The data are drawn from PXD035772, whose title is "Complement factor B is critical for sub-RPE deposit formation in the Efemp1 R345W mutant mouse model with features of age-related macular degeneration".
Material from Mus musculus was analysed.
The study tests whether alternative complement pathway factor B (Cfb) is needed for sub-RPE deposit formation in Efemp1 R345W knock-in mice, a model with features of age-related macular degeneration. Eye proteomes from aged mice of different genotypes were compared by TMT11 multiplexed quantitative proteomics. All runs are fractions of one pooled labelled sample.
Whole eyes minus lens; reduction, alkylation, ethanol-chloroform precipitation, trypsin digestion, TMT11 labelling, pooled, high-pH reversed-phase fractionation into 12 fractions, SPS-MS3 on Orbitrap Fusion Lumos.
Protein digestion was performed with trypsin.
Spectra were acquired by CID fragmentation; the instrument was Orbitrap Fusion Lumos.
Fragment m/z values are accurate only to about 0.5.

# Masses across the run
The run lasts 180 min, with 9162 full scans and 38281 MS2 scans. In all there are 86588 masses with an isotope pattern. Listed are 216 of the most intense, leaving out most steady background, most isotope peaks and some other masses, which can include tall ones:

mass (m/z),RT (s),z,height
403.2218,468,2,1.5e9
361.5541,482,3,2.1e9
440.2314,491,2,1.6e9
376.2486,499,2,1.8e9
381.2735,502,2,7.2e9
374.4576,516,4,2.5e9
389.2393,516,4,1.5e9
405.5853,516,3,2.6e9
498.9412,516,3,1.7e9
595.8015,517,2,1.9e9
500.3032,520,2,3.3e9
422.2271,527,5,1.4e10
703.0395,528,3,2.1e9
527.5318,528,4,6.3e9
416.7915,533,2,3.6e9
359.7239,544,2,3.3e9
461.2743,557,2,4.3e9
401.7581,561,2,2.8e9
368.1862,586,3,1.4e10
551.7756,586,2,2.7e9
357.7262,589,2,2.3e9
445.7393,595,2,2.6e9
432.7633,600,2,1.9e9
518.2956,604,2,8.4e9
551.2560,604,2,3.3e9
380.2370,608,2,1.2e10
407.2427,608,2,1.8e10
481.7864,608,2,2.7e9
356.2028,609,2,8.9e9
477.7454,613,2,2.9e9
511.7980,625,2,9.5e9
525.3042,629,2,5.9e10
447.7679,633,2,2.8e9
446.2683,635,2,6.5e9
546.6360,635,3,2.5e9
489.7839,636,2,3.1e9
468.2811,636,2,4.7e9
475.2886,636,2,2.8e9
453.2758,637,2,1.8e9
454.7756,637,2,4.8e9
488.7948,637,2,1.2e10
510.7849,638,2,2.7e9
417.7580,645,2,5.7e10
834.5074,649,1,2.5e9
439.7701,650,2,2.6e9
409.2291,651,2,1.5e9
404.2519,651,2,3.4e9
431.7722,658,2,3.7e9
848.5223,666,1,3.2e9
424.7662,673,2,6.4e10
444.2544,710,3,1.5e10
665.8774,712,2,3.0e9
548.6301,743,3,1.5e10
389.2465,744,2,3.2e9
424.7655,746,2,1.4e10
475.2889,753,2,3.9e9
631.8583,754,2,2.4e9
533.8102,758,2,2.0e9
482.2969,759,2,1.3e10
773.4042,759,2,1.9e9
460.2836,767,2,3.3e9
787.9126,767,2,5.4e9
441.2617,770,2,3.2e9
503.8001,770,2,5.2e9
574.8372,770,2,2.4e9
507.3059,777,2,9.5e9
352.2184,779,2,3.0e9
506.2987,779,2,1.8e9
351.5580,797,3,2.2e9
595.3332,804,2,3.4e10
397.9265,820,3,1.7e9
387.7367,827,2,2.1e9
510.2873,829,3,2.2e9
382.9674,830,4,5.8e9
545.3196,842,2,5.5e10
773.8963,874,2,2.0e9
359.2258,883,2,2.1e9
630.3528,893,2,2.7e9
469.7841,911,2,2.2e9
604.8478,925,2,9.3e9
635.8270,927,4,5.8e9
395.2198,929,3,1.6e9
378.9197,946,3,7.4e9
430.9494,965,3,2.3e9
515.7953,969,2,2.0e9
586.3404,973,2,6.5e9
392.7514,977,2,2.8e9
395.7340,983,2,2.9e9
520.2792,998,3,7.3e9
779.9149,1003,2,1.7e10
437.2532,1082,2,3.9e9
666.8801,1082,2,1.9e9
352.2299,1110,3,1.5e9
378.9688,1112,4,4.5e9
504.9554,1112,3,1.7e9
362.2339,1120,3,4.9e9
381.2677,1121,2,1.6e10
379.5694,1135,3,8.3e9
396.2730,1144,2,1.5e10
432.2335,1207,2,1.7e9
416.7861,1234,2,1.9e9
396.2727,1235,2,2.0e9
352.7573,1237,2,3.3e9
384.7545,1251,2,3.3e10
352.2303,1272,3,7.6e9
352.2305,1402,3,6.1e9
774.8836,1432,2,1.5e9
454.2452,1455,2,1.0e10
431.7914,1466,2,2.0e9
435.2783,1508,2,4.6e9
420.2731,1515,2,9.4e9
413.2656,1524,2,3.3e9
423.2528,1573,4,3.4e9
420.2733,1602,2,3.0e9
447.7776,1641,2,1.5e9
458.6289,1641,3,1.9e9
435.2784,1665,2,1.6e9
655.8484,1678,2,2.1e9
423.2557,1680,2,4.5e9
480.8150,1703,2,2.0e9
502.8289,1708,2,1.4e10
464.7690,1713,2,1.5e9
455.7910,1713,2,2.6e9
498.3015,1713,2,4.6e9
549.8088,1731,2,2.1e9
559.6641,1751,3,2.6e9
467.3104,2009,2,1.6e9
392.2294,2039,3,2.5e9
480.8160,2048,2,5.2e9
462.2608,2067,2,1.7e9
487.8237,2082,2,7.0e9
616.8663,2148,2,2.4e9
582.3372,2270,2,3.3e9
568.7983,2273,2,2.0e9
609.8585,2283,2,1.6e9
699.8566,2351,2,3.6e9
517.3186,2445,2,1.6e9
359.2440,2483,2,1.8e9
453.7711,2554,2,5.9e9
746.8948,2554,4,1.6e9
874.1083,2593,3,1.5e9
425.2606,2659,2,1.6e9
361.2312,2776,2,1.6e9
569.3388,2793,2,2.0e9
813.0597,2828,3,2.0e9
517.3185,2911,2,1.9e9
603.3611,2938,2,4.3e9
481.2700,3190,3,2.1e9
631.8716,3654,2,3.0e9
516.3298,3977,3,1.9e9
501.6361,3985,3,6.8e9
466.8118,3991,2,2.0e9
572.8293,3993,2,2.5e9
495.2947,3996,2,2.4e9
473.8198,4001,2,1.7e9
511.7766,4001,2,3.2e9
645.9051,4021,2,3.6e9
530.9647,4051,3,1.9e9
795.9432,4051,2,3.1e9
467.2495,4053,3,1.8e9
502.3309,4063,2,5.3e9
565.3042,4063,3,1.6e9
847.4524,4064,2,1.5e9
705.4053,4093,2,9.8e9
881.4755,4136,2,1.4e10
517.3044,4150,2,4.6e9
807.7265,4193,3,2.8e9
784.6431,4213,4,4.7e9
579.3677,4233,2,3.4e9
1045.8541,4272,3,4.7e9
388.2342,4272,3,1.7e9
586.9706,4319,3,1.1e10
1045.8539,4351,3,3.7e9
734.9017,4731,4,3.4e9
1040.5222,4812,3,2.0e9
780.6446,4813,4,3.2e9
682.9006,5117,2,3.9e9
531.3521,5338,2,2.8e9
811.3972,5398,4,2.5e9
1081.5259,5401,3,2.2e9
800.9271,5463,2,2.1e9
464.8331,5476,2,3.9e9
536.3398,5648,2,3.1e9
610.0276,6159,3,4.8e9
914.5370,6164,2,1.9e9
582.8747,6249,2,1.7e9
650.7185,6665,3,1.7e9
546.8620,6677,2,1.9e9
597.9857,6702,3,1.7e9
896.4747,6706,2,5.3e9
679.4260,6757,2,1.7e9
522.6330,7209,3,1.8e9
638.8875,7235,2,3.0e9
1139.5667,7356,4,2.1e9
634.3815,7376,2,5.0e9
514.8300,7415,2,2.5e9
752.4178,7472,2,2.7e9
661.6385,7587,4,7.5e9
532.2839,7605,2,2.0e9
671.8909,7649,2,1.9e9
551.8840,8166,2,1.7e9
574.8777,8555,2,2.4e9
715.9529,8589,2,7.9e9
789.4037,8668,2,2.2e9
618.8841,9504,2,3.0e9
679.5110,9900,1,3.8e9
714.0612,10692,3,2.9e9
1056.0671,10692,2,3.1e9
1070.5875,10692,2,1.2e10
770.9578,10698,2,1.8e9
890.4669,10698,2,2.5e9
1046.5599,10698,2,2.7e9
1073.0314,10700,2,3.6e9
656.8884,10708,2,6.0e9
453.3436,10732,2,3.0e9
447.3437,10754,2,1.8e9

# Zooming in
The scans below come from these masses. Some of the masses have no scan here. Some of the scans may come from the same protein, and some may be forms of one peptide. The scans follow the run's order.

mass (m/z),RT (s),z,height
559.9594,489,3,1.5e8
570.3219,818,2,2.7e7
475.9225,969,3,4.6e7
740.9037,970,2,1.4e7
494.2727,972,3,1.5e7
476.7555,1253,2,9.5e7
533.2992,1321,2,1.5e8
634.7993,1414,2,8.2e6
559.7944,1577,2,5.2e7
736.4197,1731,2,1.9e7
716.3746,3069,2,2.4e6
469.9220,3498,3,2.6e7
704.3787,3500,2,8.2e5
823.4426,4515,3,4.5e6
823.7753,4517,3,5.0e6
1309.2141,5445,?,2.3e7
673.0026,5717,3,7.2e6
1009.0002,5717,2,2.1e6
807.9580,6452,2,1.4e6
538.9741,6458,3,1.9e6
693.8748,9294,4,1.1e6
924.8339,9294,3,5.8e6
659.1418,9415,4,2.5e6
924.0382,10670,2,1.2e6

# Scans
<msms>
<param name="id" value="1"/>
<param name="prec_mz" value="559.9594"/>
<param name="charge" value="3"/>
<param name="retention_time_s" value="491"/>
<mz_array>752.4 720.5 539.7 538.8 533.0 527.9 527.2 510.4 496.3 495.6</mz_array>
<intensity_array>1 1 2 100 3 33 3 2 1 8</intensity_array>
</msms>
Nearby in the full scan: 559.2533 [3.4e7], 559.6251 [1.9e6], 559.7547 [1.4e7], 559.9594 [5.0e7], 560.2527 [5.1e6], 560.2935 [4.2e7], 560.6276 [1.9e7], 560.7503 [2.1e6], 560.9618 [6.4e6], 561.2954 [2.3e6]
Potential peptides:
1. (+229.16)-RQVQGM(+15.99)QSSQQR: possible, 60%
2. other: possible, 40%
Annotation: no ion series assigned

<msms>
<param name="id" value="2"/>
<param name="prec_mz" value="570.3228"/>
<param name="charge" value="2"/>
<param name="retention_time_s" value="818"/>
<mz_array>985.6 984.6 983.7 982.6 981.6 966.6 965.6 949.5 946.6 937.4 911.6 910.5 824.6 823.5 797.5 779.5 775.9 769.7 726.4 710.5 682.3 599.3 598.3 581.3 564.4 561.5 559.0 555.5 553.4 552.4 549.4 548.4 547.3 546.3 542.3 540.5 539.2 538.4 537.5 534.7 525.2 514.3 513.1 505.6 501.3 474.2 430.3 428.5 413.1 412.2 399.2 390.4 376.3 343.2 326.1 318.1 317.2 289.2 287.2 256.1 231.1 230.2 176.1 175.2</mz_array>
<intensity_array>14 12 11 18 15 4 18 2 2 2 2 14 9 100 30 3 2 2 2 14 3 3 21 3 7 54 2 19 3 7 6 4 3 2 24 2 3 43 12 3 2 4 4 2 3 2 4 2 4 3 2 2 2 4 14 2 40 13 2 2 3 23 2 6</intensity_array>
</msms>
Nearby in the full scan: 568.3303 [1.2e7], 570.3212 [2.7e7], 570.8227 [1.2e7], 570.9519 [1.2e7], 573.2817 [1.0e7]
Potential peptides:
1. (+229.16)-SPQPASPAR: confident, 99%
Annotation: 175.2 (y1); 289.2 (a1); 317.2 (b1); 326.1 (y3-17); 343.2 (y3); 430.3 (y4); 501.3 (y5); 514.3 (a3); 525.2 (b3-17); 542.3 (b3); 561.5 (parent-18^2); 581.3 (y6-17); 598.3 (y6); 599.3 (y6 M+1); 710.5 (b5); 726.4 (y7); 779.5 (b6-18); 797.5 (b6); 823.5 (y8); 824.6 (y8 M+1); 965.6 (b8); 966.6 (b8 M+1)

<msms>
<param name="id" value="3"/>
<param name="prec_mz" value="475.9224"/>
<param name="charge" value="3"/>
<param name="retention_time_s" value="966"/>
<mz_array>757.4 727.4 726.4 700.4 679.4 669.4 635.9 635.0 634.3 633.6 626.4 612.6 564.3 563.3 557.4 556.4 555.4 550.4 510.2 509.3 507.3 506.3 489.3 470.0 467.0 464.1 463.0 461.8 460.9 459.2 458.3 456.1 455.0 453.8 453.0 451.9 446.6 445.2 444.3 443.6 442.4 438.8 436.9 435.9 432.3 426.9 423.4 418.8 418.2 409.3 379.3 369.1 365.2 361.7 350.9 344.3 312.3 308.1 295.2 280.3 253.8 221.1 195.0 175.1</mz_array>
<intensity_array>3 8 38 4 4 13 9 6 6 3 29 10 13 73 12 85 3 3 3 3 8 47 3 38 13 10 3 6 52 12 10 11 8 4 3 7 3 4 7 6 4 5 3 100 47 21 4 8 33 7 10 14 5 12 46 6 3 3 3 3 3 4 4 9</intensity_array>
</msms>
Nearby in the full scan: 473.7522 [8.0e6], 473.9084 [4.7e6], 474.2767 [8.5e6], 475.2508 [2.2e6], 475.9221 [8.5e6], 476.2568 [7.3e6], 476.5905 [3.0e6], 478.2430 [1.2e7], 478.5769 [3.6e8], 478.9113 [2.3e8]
Potential peptides:
1. (+229.16)-NPDLGHGPPHR: confident, 99%
Annotation: 175.1 (y1); 312.3 (y2); 344.3 (b1); 350.9 (y6^2); 361.7 (y10^3); 379.3 (y7^2); 409.3 (y3); 418.2 (b10^3); 432.3 (b6^2); 435.9 (y8^2); 460.9 (b7^2); 470.0 (parent-18^3); 489.3 (y4-17); 506.3 (y4); 507.3 (y4 M+1); 509.3 (b8^2); 556.4 (b3); 557.4 (b3 M+1); 563.3 (y5); 564.3 (y5 M+1); 626.4 (b10^2); 669.4 (b4); 700.4 (y6); 726.4 (b5); 727.4 (b5 M+1); 757.4 (y7)

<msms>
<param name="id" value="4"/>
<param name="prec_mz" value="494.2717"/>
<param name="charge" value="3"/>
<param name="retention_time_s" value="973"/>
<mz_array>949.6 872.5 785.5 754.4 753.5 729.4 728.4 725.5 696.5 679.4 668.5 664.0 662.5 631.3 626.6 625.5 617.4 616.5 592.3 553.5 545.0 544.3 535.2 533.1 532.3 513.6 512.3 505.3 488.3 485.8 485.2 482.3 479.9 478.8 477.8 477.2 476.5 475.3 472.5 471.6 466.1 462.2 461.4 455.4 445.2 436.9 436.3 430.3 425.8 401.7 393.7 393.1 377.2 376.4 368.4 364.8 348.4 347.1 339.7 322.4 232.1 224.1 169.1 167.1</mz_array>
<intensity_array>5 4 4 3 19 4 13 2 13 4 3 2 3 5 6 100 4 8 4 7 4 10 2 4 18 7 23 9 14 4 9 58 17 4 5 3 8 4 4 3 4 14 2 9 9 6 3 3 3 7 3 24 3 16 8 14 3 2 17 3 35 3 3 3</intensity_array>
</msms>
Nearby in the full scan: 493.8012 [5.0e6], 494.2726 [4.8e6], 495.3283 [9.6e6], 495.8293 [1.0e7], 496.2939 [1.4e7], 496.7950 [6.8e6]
Potential peptides:
1. (+229.16)-NQATSASSEK(+229.16): probable, 90%
Annotation: 376.4 (y1); 377.2 (y1 M+1); 445.2 (b7^2); 455.4 (b2-17); 479.9 (b8-18^2); 505.3 (y2 or y8^2); 544.3 (b9-18^2); 592.3 (y3); 679.4 (y4)

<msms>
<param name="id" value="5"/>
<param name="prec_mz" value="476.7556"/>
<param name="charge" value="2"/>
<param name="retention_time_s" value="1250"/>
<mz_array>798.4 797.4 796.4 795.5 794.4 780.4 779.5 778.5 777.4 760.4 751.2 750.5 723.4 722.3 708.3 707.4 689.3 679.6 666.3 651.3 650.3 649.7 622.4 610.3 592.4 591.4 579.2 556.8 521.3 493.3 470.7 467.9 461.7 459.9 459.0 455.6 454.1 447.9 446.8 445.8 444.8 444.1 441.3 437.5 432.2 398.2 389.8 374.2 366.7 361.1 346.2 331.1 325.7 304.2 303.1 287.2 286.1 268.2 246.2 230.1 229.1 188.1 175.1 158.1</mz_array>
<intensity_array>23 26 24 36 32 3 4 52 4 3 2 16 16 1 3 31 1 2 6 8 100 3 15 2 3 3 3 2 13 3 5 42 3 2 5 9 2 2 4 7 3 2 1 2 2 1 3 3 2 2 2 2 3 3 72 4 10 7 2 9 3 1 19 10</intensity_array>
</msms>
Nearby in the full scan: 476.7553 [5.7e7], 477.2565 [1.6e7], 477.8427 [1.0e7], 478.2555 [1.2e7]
Potential peptides:
1. (+229.16)-GSFEGAR: confident, 99%
Annotation: 158.1 (y1-17); 175.1 (y1); 229.1 (y2-17); 246.2 (y2); 286.1 (y3-17); 287.2 (b1); 303.1 (y3); 346.2 (a2); 374.2 (b2); 432.2 (y4); 467.9 (parent-18^2); 493.3 (a3); 521.3 (b3); 579.2 (y5); 622.4 (a4); 650.3 (b4); 651.3 (b4 M+1); 666.3 (y6); 689.3 (b5-18); 707.4 (b5); 708.3 (b5 M+1); 760.4 (b6-18); 778.5 (b6); 779.5 (b6 M+1)

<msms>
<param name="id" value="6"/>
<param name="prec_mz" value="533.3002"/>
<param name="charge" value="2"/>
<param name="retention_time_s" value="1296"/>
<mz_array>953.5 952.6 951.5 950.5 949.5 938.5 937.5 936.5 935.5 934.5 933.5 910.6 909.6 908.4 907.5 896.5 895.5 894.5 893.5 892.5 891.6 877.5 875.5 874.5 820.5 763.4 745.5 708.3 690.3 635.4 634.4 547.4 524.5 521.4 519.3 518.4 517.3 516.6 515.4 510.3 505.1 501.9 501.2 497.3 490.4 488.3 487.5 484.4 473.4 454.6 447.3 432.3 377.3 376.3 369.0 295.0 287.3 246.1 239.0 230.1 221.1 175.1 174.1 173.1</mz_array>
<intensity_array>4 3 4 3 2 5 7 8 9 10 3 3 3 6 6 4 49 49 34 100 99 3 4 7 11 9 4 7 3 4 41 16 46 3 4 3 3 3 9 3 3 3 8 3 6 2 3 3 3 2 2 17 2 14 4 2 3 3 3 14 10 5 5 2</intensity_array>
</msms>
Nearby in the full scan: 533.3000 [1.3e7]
Potential peptides:
1. (+229.16)-M(+15.99)IGSSVAR: probable, 95%
Annotation: 175.1 (y1); 246.1 (y2); 432.3 (y4); 490.4 (b2); 524.5 (parent-18^2); 547.4 (b3); 634.4 (b4); 635.4 (b4 M+1); 820.5 (b6); 891.6 (b7)

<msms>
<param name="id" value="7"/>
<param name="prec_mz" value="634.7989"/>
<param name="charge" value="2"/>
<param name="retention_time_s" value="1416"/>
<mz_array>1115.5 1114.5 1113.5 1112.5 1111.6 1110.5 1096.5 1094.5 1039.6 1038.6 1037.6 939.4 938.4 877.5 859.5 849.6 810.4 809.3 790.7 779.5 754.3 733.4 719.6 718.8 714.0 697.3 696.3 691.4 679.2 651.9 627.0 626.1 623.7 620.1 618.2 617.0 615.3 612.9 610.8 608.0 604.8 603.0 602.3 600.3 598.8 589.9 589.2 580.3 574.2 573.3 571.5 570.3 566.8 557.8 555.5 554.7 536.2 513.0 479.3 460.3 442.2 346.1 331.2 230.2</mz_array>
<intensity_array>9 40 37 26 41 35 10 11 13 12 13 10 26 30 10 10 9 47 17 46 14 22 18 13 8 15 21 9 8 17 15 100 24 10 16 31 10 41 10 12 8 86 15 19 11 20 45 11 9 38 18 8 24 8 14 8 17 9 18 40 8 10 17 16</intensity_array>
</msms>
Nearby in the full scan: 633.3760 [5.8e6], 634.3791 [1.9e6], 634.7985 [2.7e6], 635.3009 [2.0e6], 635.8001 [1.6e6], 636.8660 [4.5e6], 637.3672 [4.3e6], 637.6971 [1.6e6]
Potential peptides:
1. (+229.16)-TELC(+57.02)GSC(+57.02)GR: confident, 99%
Annotation: 331.2 (b1); 460.3 (b2); 479.3 (y4); 536.2 (y5); 573.3 (b3); 574.2 (b3 M+1); 626.1 (parent-18^2); 696.3 (y6); 733.4 (b4); 809.3 (y7); 810.4 (y7 M+1); 859.5 (b6-18); 877.5 (b6); 938.4 (y8); 939.4 (y8 M+1); 1037.6 (b7); 1094.5 (b8)

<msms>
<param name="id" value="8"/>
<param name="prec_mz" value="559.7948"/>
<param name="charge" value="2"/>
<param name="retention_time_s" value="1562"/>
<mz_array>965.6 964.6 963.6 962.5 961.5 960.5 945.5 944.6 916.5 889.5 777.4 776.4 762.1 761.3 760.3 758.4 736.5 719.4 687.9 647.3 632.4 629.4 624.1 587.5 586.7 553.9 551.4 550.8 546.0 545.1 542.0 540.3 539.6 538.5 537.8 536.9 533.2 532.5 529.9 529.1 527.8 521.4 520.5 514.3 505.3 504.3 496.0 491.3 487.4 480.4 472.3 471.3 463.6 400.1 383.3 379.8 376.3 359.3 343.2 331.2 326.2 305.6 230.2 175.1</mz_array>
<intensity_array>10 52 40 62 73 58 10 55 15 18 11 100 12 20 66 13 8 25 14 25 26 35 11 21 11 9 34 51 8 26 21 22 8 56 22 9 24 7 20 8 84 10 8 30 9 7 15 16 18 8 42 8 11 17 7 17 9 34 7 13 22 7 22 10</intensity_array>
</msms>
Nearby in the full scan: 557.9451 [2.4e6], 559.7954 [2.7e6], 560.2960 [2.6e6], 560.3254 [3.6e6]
Potential peptides:
1. (+229.16)-ELC(+57.02)SGPAR: confident, 99%
Annotation: 175.1 (y1); 326.2 (y3-17); 331.2 (a1); 343.2 (y3); 359.3 (b1); 383.3 (y4-17); 400.1 (y4); 472.3 (b2); 487.4 (y5); 550.8 (parent-18^2); 632.4 (b3); 647.3 (y6); 719.4 (b4); 758.4 (b5-18); 760.3 (y7); 761.3 (y7 M+1); 776.4 (b5); 777.4 (b5 M+1); 916.5 (a7); 944.6 (b7); 945.5 (b7 M+1)

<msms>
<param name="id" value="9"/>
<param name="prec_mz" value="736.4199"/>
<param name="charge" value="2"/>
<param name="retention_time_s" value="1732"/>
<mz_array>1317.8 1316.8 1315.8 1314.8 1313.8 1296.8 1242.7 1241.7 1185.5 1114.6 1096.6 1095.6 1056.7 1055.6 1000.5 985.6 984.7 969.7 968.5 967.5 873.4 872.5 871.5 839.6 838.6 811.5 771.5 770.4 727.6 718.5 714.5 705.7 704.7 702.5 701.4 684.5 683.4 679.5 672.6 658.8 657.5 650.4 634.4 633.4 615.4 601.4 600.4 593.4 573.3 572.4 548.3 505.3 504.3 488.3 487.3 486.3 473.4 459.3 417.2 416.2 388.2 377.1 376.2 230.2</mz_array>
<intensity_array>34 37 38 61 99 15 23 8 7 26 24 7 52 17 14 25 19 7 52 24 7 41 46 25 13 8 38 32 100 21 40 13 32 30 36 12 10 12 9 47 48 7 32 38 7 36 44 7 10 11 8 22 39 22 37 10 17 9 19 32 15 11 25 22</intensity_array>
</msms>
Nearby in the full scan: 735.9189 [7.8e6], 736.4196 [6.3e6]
Potential peptides:
1. (+229.16)-GEALTHEQK(+229.16) isolated at M+1: confident, 99%
Annotation: 376.2 (y1); 388.2 (a2); 416.2 (b2); 459.3 (a3); 486.3 (y2-18); 487.3 (b3); 504.3 (y2); 548.3 (b8^2); 572.4 (a4); 600.4 (b4); 615.4 (y3-18); 633.4 (y3); 683.4 (b5-18); 701.4 (b5); 770.4 (y4); 838.6 (b6); 871.5 (y5); 967.5 (b7); 984.7 (y6); 1055.6 (y7); 1095.6 (b8)

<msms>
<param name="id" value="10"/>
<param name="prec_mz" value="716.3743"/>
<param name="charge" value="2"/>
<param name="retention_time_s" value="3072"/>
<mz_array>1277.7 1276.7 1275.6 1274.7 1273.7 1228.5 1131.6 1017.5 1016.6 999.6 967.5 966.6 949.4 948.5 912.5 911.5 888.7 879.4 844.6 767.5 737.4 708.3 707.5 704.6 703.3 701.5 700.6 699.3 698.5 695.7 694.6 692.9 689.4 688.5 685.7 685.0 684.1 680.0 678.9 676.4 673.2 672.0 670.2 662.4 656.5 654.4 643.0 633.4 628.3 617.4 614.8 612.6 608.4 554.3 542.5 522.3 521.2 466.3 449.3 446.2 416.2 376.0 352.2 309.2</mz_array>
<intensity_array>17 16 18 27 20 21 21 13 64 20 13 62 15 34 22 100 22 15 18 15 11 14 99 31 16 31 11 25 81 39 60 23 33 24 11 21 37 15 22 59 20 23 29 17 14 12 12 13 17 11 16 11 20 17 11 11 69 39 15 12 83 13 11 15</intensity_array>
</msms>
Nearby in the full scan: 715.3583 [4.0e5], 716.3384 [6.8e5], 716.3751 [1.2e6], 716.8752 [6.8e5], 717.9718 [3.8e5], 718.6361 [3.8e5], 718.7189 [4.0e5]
Potential peptides:
1. (+229.16)-ADQSFTSPPPR: confident, 99%
Annotation: 352.2 (y3-17); 416.2 (b2); 449.3 (y4-17); 466.3 (y4); 654.4 (y6); 707.5 (parent-18^2); 879.4 (b6); 888.7 (y8); 948.5 (b7-18); 949.4 (b7-18 M+1); 966.6 (b7); 967.5 (b7 M+1); 999.6 (y9-17); 1016.6 (y9); 1017.5 (y9 M+1); 1131.6 (y10)

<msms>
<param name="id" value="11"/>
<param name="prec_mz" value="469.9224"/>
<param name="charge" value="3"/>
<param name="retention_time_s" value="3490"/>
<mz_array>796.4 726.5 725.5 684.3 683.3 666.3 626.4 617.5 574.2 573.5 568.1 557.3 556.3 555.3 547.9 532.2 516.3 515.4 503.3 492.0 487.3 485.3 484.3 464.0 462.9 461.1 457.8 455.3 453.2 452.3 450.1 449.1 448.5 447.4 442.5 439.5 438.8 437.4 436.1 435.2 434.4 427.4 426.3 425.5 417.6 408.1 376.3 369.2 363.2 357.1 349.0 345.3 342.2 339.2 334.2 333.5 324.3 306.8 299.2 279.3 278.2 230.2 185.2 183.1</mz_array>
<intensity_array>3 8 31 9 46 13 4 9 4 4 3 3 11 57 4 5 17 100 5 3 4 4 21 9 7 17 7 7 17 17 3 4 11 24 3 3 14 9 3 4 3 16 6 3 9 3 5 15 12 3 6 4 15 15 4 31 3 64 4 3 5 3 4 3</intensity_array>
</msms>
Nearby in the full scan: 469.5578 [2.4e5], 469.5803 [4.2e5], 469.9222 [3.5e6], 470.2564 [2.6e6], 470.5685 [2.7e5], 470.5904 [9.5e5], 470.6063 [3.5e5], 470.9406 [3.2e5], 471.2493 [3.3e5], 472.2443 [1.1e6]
Potential peptides:
1. (+229.16)-N(+0.98)GLPIQADGHR: confident, 99%
Annotation: 278.2 (y5^2); 306.8 (b4^2); 342.2 (y6^2); 345.3 (b1); 363.2 (b5^2); 369.2 (y3); 427.4 (b6^2); 447.4 (y8^2); 464.0 (parent-18^3); 484.3 (y4); 485.3 (y4 M+1); 515.4 (b3); 516.3 (b3 M+1); 555.3 (y5); 556.3 (y5 M+1); 617.5 (b10^2); 666.3 (y6-17); 683.3 (y6); 684.3 (y6 M+1); 725.5 (b5); 726.5 (b5 M+1); 796.4 (y7)

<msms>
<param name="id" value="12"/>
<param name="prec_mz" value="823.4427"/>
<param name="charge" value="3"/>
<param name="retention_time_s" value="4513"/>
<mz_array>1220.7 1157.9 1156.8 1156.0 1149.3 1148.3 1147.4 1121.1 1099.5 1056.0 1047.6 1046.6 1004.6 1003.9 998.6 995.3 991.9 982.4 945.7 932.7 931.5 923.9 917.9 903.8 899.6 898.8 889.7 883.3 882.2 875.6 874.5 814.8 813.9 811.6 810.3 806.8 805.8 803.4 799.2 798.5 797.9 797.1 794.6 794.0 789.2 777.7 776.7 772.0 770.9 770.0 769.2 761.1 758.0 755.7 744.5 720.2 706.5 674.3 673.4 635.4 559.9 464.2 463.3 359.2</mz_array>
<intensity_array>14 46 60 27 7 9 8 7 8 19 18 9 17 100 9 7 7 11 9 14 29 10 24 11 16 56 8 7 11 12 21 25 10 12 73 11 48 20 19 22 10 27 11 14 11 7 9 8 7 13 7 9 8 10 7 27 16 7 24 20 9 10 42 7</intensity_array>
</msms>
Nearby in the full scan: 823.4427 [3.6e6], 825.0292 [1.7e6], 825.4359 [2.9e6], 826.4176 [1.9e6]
Potential peptides:
1. (+229.16)-EQGEARPSPGLSVGPAAGDSK(+229.16): confident, 99%
Annotation: 463.3 (y2); 464.2 (y2 M+1); 635.4 (y4); 673.4 (b4); 674.3 (b4 M+1); 706.5 (y5); 720.2 (b12^2); 744.5 (b5); 789.2 (b14-18^2); 874.5 (y7); 875.6 (y7 M+1); 882.2 (b16^2); 889.7 (y17-18^2); 898.8 (y17^2); 931.5 (y8); 991.9 (y19^2); 1003.9 (b19^2)

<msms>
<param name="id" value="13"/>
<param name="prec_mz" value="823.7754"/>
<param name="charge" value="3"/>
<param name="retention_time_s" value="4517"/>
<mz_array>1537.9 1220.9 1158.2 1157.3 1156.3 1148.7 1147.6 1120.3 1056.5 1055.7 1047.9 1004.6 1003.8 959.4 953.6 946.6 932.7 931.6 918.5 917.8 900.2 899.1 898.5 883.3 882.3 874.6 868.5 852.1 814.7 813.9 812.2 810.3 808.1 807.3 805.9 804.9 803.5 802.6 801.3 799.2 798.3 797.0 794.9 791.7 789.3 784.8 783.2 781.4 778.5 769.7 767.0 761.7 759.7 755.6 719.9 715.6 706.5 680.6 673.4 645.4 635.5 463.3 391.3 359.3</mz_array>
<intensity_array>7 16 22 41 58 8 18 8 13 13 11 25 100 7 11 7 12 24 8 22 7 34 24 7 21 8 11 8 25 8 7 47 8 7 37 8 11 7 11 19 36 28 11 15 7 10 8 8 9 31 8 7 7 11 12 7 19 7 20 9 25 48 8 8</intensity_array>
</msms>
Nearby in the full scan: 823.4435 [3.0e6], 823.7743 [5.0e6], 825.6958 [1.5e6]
Potential peptides:
1. (+229.16)-EQGEARPSPGLSVGPAAGDSK(+229.16) isolated at M+1: probable, 90%
Annotation: 359.3 (b1); 463.3 (y2); 635.5 (y4); 645.4 (a4); 673.4 (b4); 706.5 (y5); 719.9 (b12^2); 769.7 (b13^2); 784.8 (y15^2); 798.3 (b14^2); 874.6 (y7); 882.3 (b16^2); 898.5 (y17^2); 917.8 (b17^2); 931.6 (y8); 932.7 (y8 M+1); 1003.8 (b19^2); 1055.7 (y20^2); 1537.9 (b13)

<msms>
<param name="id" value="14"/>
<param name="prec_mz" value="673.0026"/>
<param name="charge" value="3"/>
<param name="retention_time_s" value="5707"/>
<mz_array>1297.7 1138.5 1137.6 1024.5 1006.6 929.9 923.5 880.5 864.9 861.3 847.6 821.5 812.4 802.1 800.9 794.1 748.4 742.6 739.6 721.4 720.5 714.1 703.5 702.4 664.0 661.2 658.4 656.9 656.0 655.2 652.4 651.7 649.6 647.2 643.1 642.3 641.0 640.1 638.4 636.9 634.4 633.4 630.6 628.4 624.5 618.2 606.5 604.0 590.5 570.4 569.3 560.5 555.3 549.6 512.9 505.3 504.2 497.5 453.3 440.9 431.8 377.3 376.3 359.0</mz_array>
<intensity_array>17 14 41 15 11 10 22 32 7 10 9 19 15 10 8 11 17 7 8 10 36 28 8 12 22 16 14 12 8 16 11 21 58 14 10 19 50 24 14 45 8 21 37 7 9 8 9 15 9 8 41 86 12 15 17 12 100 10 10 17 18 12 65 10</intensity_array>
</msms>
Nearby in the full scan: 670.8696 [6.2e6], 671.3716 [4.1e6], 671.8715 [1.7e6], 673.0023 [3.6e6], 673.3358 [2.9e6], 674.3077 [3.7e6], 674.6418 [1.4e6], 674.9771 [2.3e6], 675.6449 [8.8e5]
Potential peptides:
1. (+229.16)-DFSNTETLC(+57.02)SEQK(+229.16): confident, 99%
Annotation: 376.3 (y1); 377.3 (y1 M+1); 440.9 (y5^2); 453.3 (b6-18^2); 497.5 (y6^2); 504.2 (y2); 505.3 (y2 M+1); 512.9 (b7^2); 560.5 (b8-18^2); 569.3 (b8^2); 633.4 (y3); 634.4 (y3 M+1); 649.6 (b9^2); 702.4 (y4-18); 720.5 (y4); 721.4 (y4 M+1); 748.4 (b11-18^2); 812.4 (b12-18^2); 821.5 (b12^2); 880.5 (y5); 923.5 (b6); 1024.5 (b7); 1137.6 (b8); 1138.5 (b8 M+1); 1297.7 (b9)

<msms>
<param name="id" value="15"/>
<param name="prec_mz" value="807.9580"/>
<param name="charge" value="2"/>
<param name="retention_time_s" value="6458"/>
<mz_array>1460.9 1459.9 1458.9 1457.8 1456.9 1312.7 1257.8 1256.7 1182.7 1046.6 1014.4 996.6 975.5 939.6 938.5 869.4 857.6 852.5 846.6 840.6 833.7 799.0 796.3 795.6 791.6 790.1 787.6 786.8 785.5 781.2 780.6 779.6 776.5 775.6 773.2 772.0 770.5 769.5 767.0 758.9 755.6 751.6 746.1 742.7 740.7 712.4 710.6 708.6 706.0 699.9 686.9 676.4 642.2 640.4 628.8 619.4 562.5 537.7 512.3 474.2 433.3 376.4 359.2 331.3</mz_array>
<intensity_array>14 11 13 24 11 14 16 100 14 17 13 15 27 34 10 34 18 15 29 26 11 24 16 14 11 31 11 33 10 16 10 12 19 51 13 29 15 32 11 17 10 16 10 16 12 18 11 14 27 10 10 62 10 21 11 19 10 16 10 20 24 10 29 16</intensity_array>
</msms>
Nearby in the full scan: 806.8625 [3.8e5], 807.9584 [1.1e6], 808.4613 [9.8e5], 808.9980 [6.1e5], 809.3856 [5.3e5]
Potential peptides:
1. (+229.16)-EPLAEAVGGEGK(+229.16): confident, 99%
Annotation: 331.3 (a1); 359.2 (b1); 376.4 (y1); 433.3 (y2); 562.5 (y3); 619.4 (y4); 640.4 (b4); 676.4 (y5); 769.5 (b5); 770.5 (b5 M+1); 775.6 (y6); 776.5 (y6 M+1); 799.0 (parent-18^2); 840.6 (b6); 846.6 (y7); 939.6 (b7); 975.5 (y8); 996.6 (b8); 1046.6 (y9); 1182.7 (b10); 1256.7 (y11); 1257.8 (y11 M+1)

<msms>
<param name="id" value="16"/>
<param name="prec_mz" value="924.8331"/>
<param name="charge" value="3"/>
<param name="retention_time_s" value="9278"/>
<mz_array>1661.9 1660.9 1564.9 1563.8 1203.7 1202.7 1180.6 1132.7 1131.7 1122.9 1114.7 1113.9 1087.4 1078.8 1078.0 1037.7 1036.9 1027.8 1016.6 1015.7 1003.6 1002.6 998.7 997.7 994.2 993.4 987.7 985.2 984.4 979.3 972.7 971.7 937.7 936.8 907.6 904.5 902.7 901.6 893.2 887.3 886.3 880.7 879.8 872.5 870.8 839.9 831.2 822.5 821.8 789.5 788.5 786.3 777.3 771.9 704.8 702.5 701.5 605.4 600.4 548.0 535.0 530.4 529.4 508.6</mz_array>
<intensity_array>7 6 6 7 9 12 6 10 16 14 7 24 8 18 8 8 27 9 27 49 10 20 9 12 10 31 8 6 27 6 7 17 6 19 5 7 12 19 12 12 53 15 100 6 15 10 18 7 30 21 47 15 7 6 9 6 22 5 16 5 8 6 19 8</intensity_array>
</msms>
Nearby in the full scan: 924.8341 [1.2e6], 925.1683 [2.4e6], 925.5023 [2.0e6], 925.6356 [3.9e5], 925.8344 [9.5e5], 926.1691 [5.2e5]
Potential peptides:
1. (+229.16)-RPLGNFTPPPTYAETLSTAPVASR: confident, 99%
Annotation: 508.6 (b7^2); 529.4 (y5); 530.4 (y5 M+1); 600.4 (y6); 605.4 (b9^2); 701.5 (y7); 702.5 (y7 M+1); 704.8 (b11^2); 786.3 (b12^2); 788.5 (y8); 789.5 (y8 M+1); 821.8 (b13^2); 831.2 (y16^2); 879.8 (y17^2); 886.3 (b14^2); 901.6 (y9); 902.7 (y9 M+1); 936.8 (b15^2); 987.7 (a7); 993.4 (b16^2); 997.7 (b7-18); 998.7 (b7-18 M+1); 1002.6 (y10); 1015.7 (b7); 1016.6 (b7 M+1); 1027.8 (b17-18^2); 1036.9 (b17^2); 1087.4 (b18^2); 1122.9 (b19^2); 1131.7 (y11); 1132.7 (y11 M+1); 1202.7 (y12); 1203.7 (y12 M+1); 1563.8 (y15); 1564.9 (y15 M+1); 1660.9 (y16); 1661.9 (y16 M+1)

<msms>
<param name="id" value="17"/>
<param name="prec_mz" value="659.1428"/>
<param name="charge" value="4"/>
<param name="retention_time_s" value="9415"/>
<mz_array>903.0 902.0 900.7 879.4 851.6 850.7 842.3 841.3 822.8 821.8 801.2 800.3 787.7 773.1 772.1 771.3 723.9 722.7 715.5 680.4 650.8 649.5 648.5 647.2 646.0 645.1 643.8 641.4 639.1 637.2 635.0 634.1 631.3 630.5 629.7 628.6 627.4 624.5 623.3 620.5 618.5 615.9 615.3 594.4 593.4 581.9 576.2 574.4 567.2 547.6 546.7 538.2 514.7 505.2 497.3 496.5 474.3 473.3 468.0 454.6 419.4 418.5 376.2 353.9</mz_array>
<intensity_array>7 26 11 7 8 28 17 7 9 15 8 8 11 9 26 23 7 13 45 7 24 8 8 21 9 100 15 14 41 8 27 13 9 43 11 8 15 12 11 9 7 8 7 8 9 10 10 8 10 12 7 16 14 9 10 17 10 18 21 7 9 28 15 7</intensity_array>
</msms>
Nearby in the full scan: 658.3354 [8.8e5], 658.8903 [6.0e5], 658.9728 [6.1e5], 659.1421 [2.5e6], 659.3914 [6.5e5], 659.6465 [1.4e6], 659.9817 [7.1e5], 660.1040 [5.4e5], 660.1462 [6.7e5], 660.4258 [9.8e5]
Potential peptides: not identified

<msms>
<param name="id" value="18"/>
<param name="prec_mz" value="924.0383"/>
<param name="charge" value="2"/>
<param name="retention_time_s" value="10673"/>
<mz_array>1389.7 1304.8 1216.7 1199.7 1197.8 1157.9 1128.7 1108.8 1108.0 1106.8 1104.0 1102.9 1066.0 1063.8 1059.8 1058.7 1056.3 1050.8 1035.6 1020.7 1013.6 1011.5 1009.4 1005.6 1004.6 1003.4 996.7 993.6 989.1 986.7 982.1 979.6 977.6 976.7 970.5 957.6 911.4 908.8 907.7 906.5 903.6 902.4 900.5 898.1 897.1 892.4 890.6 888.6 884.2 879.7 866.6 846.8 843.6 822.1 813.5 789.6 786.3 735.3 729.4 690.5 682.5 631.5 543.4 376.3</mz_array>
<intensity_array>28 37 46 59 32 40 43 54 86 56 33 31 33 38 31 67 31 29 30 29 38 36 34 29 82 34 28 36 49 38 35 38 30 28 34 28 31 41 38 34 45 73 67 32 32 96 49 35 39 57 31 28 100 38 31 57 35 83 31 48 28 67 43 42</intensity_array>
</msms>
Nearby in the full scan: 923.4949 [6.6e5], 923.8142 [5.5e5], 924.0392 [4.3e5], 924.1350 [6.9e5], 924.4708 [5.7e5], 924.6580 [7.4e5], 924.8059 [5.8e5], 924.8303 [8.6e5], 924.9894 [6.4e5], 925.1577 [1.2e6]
Potential peptides:
1. (+229.16)-ALEFVTNPDIAAK(+229.16): confident, 99%
Annotation: 376.3 (y1); 543.4 (b3); 631.5 (y4); 690.5 (b4); 789.6 (b5); 843.6 (y6); 890.6 (b6); 957.6 (y7); 976.7 (a7); 1004.6 (b7); 1005.6 (b7 M+1); 1058.7 (y8); 1059.8 (y8 M+1); 1157.9 (y9); 1216.7 (b9); 1304.8 (y10)

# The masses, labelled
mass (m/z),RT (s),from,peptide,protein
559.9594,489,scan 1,(+229.16)-RQVQGM(+15.99)QSSQQR (uncertain),"Atp6v1g2, if the peptide is right"
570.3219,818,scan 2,(+229.16)-SPQPASPAR,Synpo (or a close relative)
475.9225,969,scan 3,(+229.16)-NPDLGHGPPHR,Papln
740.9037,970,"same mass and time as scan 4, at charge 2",(+229.16)-NQATSASSEK(+229.16),Cep170
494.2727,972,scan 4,(+229.16)-NQATSASSEK(+229.16),Cep170
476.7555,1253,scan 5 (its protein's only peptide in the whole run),(+229.16)-GSFEGAR,Mrc2 (rests on one peptide)
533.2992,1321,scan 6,(+229.16)-M(+15.99)IGSSVAR,Bloc1s4
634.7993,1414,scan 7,(+229.16)-TELC(+57.02)GSC(+57.02)GR,Trafd1
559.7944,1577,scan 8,(+229.16)-ELC(+57.02)SGPAR,Rtn1
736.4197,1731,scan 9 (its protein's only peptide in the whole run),(+229.16)-GEALTHEQK(+229.16) isolated at M+1,Obp1b (rests on one peptide)
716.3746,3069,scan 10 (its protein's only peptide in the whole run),(+229.16)-ADQSFTSPPPR,Taf9b (or a close relative) (rests on one peptide)
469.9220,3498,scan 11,(+229.16)-N(+0.98)GLPIQADGHR,Papln
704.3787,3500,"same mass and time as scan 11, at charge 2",(+229.16)-N(+0.98)GLPIQADGHR,Papln
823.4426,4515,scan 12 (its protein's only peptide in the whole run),(+229.16)-EQGEARPSPGLSVGPAAGDSK(+229.16),Rax (rests on one peptide)
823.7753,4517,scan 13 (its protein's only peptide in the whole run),(+229.16)-EQGEARPSPGLSVGPAAGDSK(+229.16) isolated at M+1,Rax (rests on one peptide)
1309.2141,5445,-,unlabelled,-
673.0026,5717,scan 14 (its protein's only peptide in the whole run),(+229.16)-DFSNTETLC(+57.02)SEQK(+229.16),Usp46 (rests on one peptide)
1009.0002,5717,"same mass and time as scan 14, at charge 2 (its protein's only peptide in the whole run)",(+229.16)-DFSNTETLC(+57.02)SEQK(+229.16),Usp46 (rests on one peptide)
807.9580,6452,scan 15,(+229.16)-EPLAEAVGGEGK(+229.16),Phf3
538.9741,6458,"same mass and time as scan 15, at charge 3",(+229.16)-EPLAEAVGGEGK(+229.16),Phf3
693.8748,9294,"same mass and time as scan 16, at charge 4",(+229.16)-RPLGNFTPPPTYAETLSTAPVASR,Synpo (or a close relative)
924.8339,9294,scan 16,(+229.16)-RPLGNFTPPPTYAETLSTAPVASR,Synpo (or a close relative)
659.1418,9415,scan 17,unlabelled,-
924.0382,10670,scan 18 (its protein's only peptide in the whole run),(+229.16)-ALEFVTNPDIAAK(+229.16),Utp20 (rests on one peptide)

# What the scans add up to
- Scans 2 and 16: 2 peptides of Isoform 2 of Synaptopodin (Synpo, Q8CC35-2). These scans cover residues 302-325 and 803-811 of its 901 residues. Each could also come from a close relative.
- Scans 3 and 11: 2 peptides of Papilin (Papln, Q9EPX2). These scans cover residues 1010-1020 and 1168-1178 of its 1280 residues.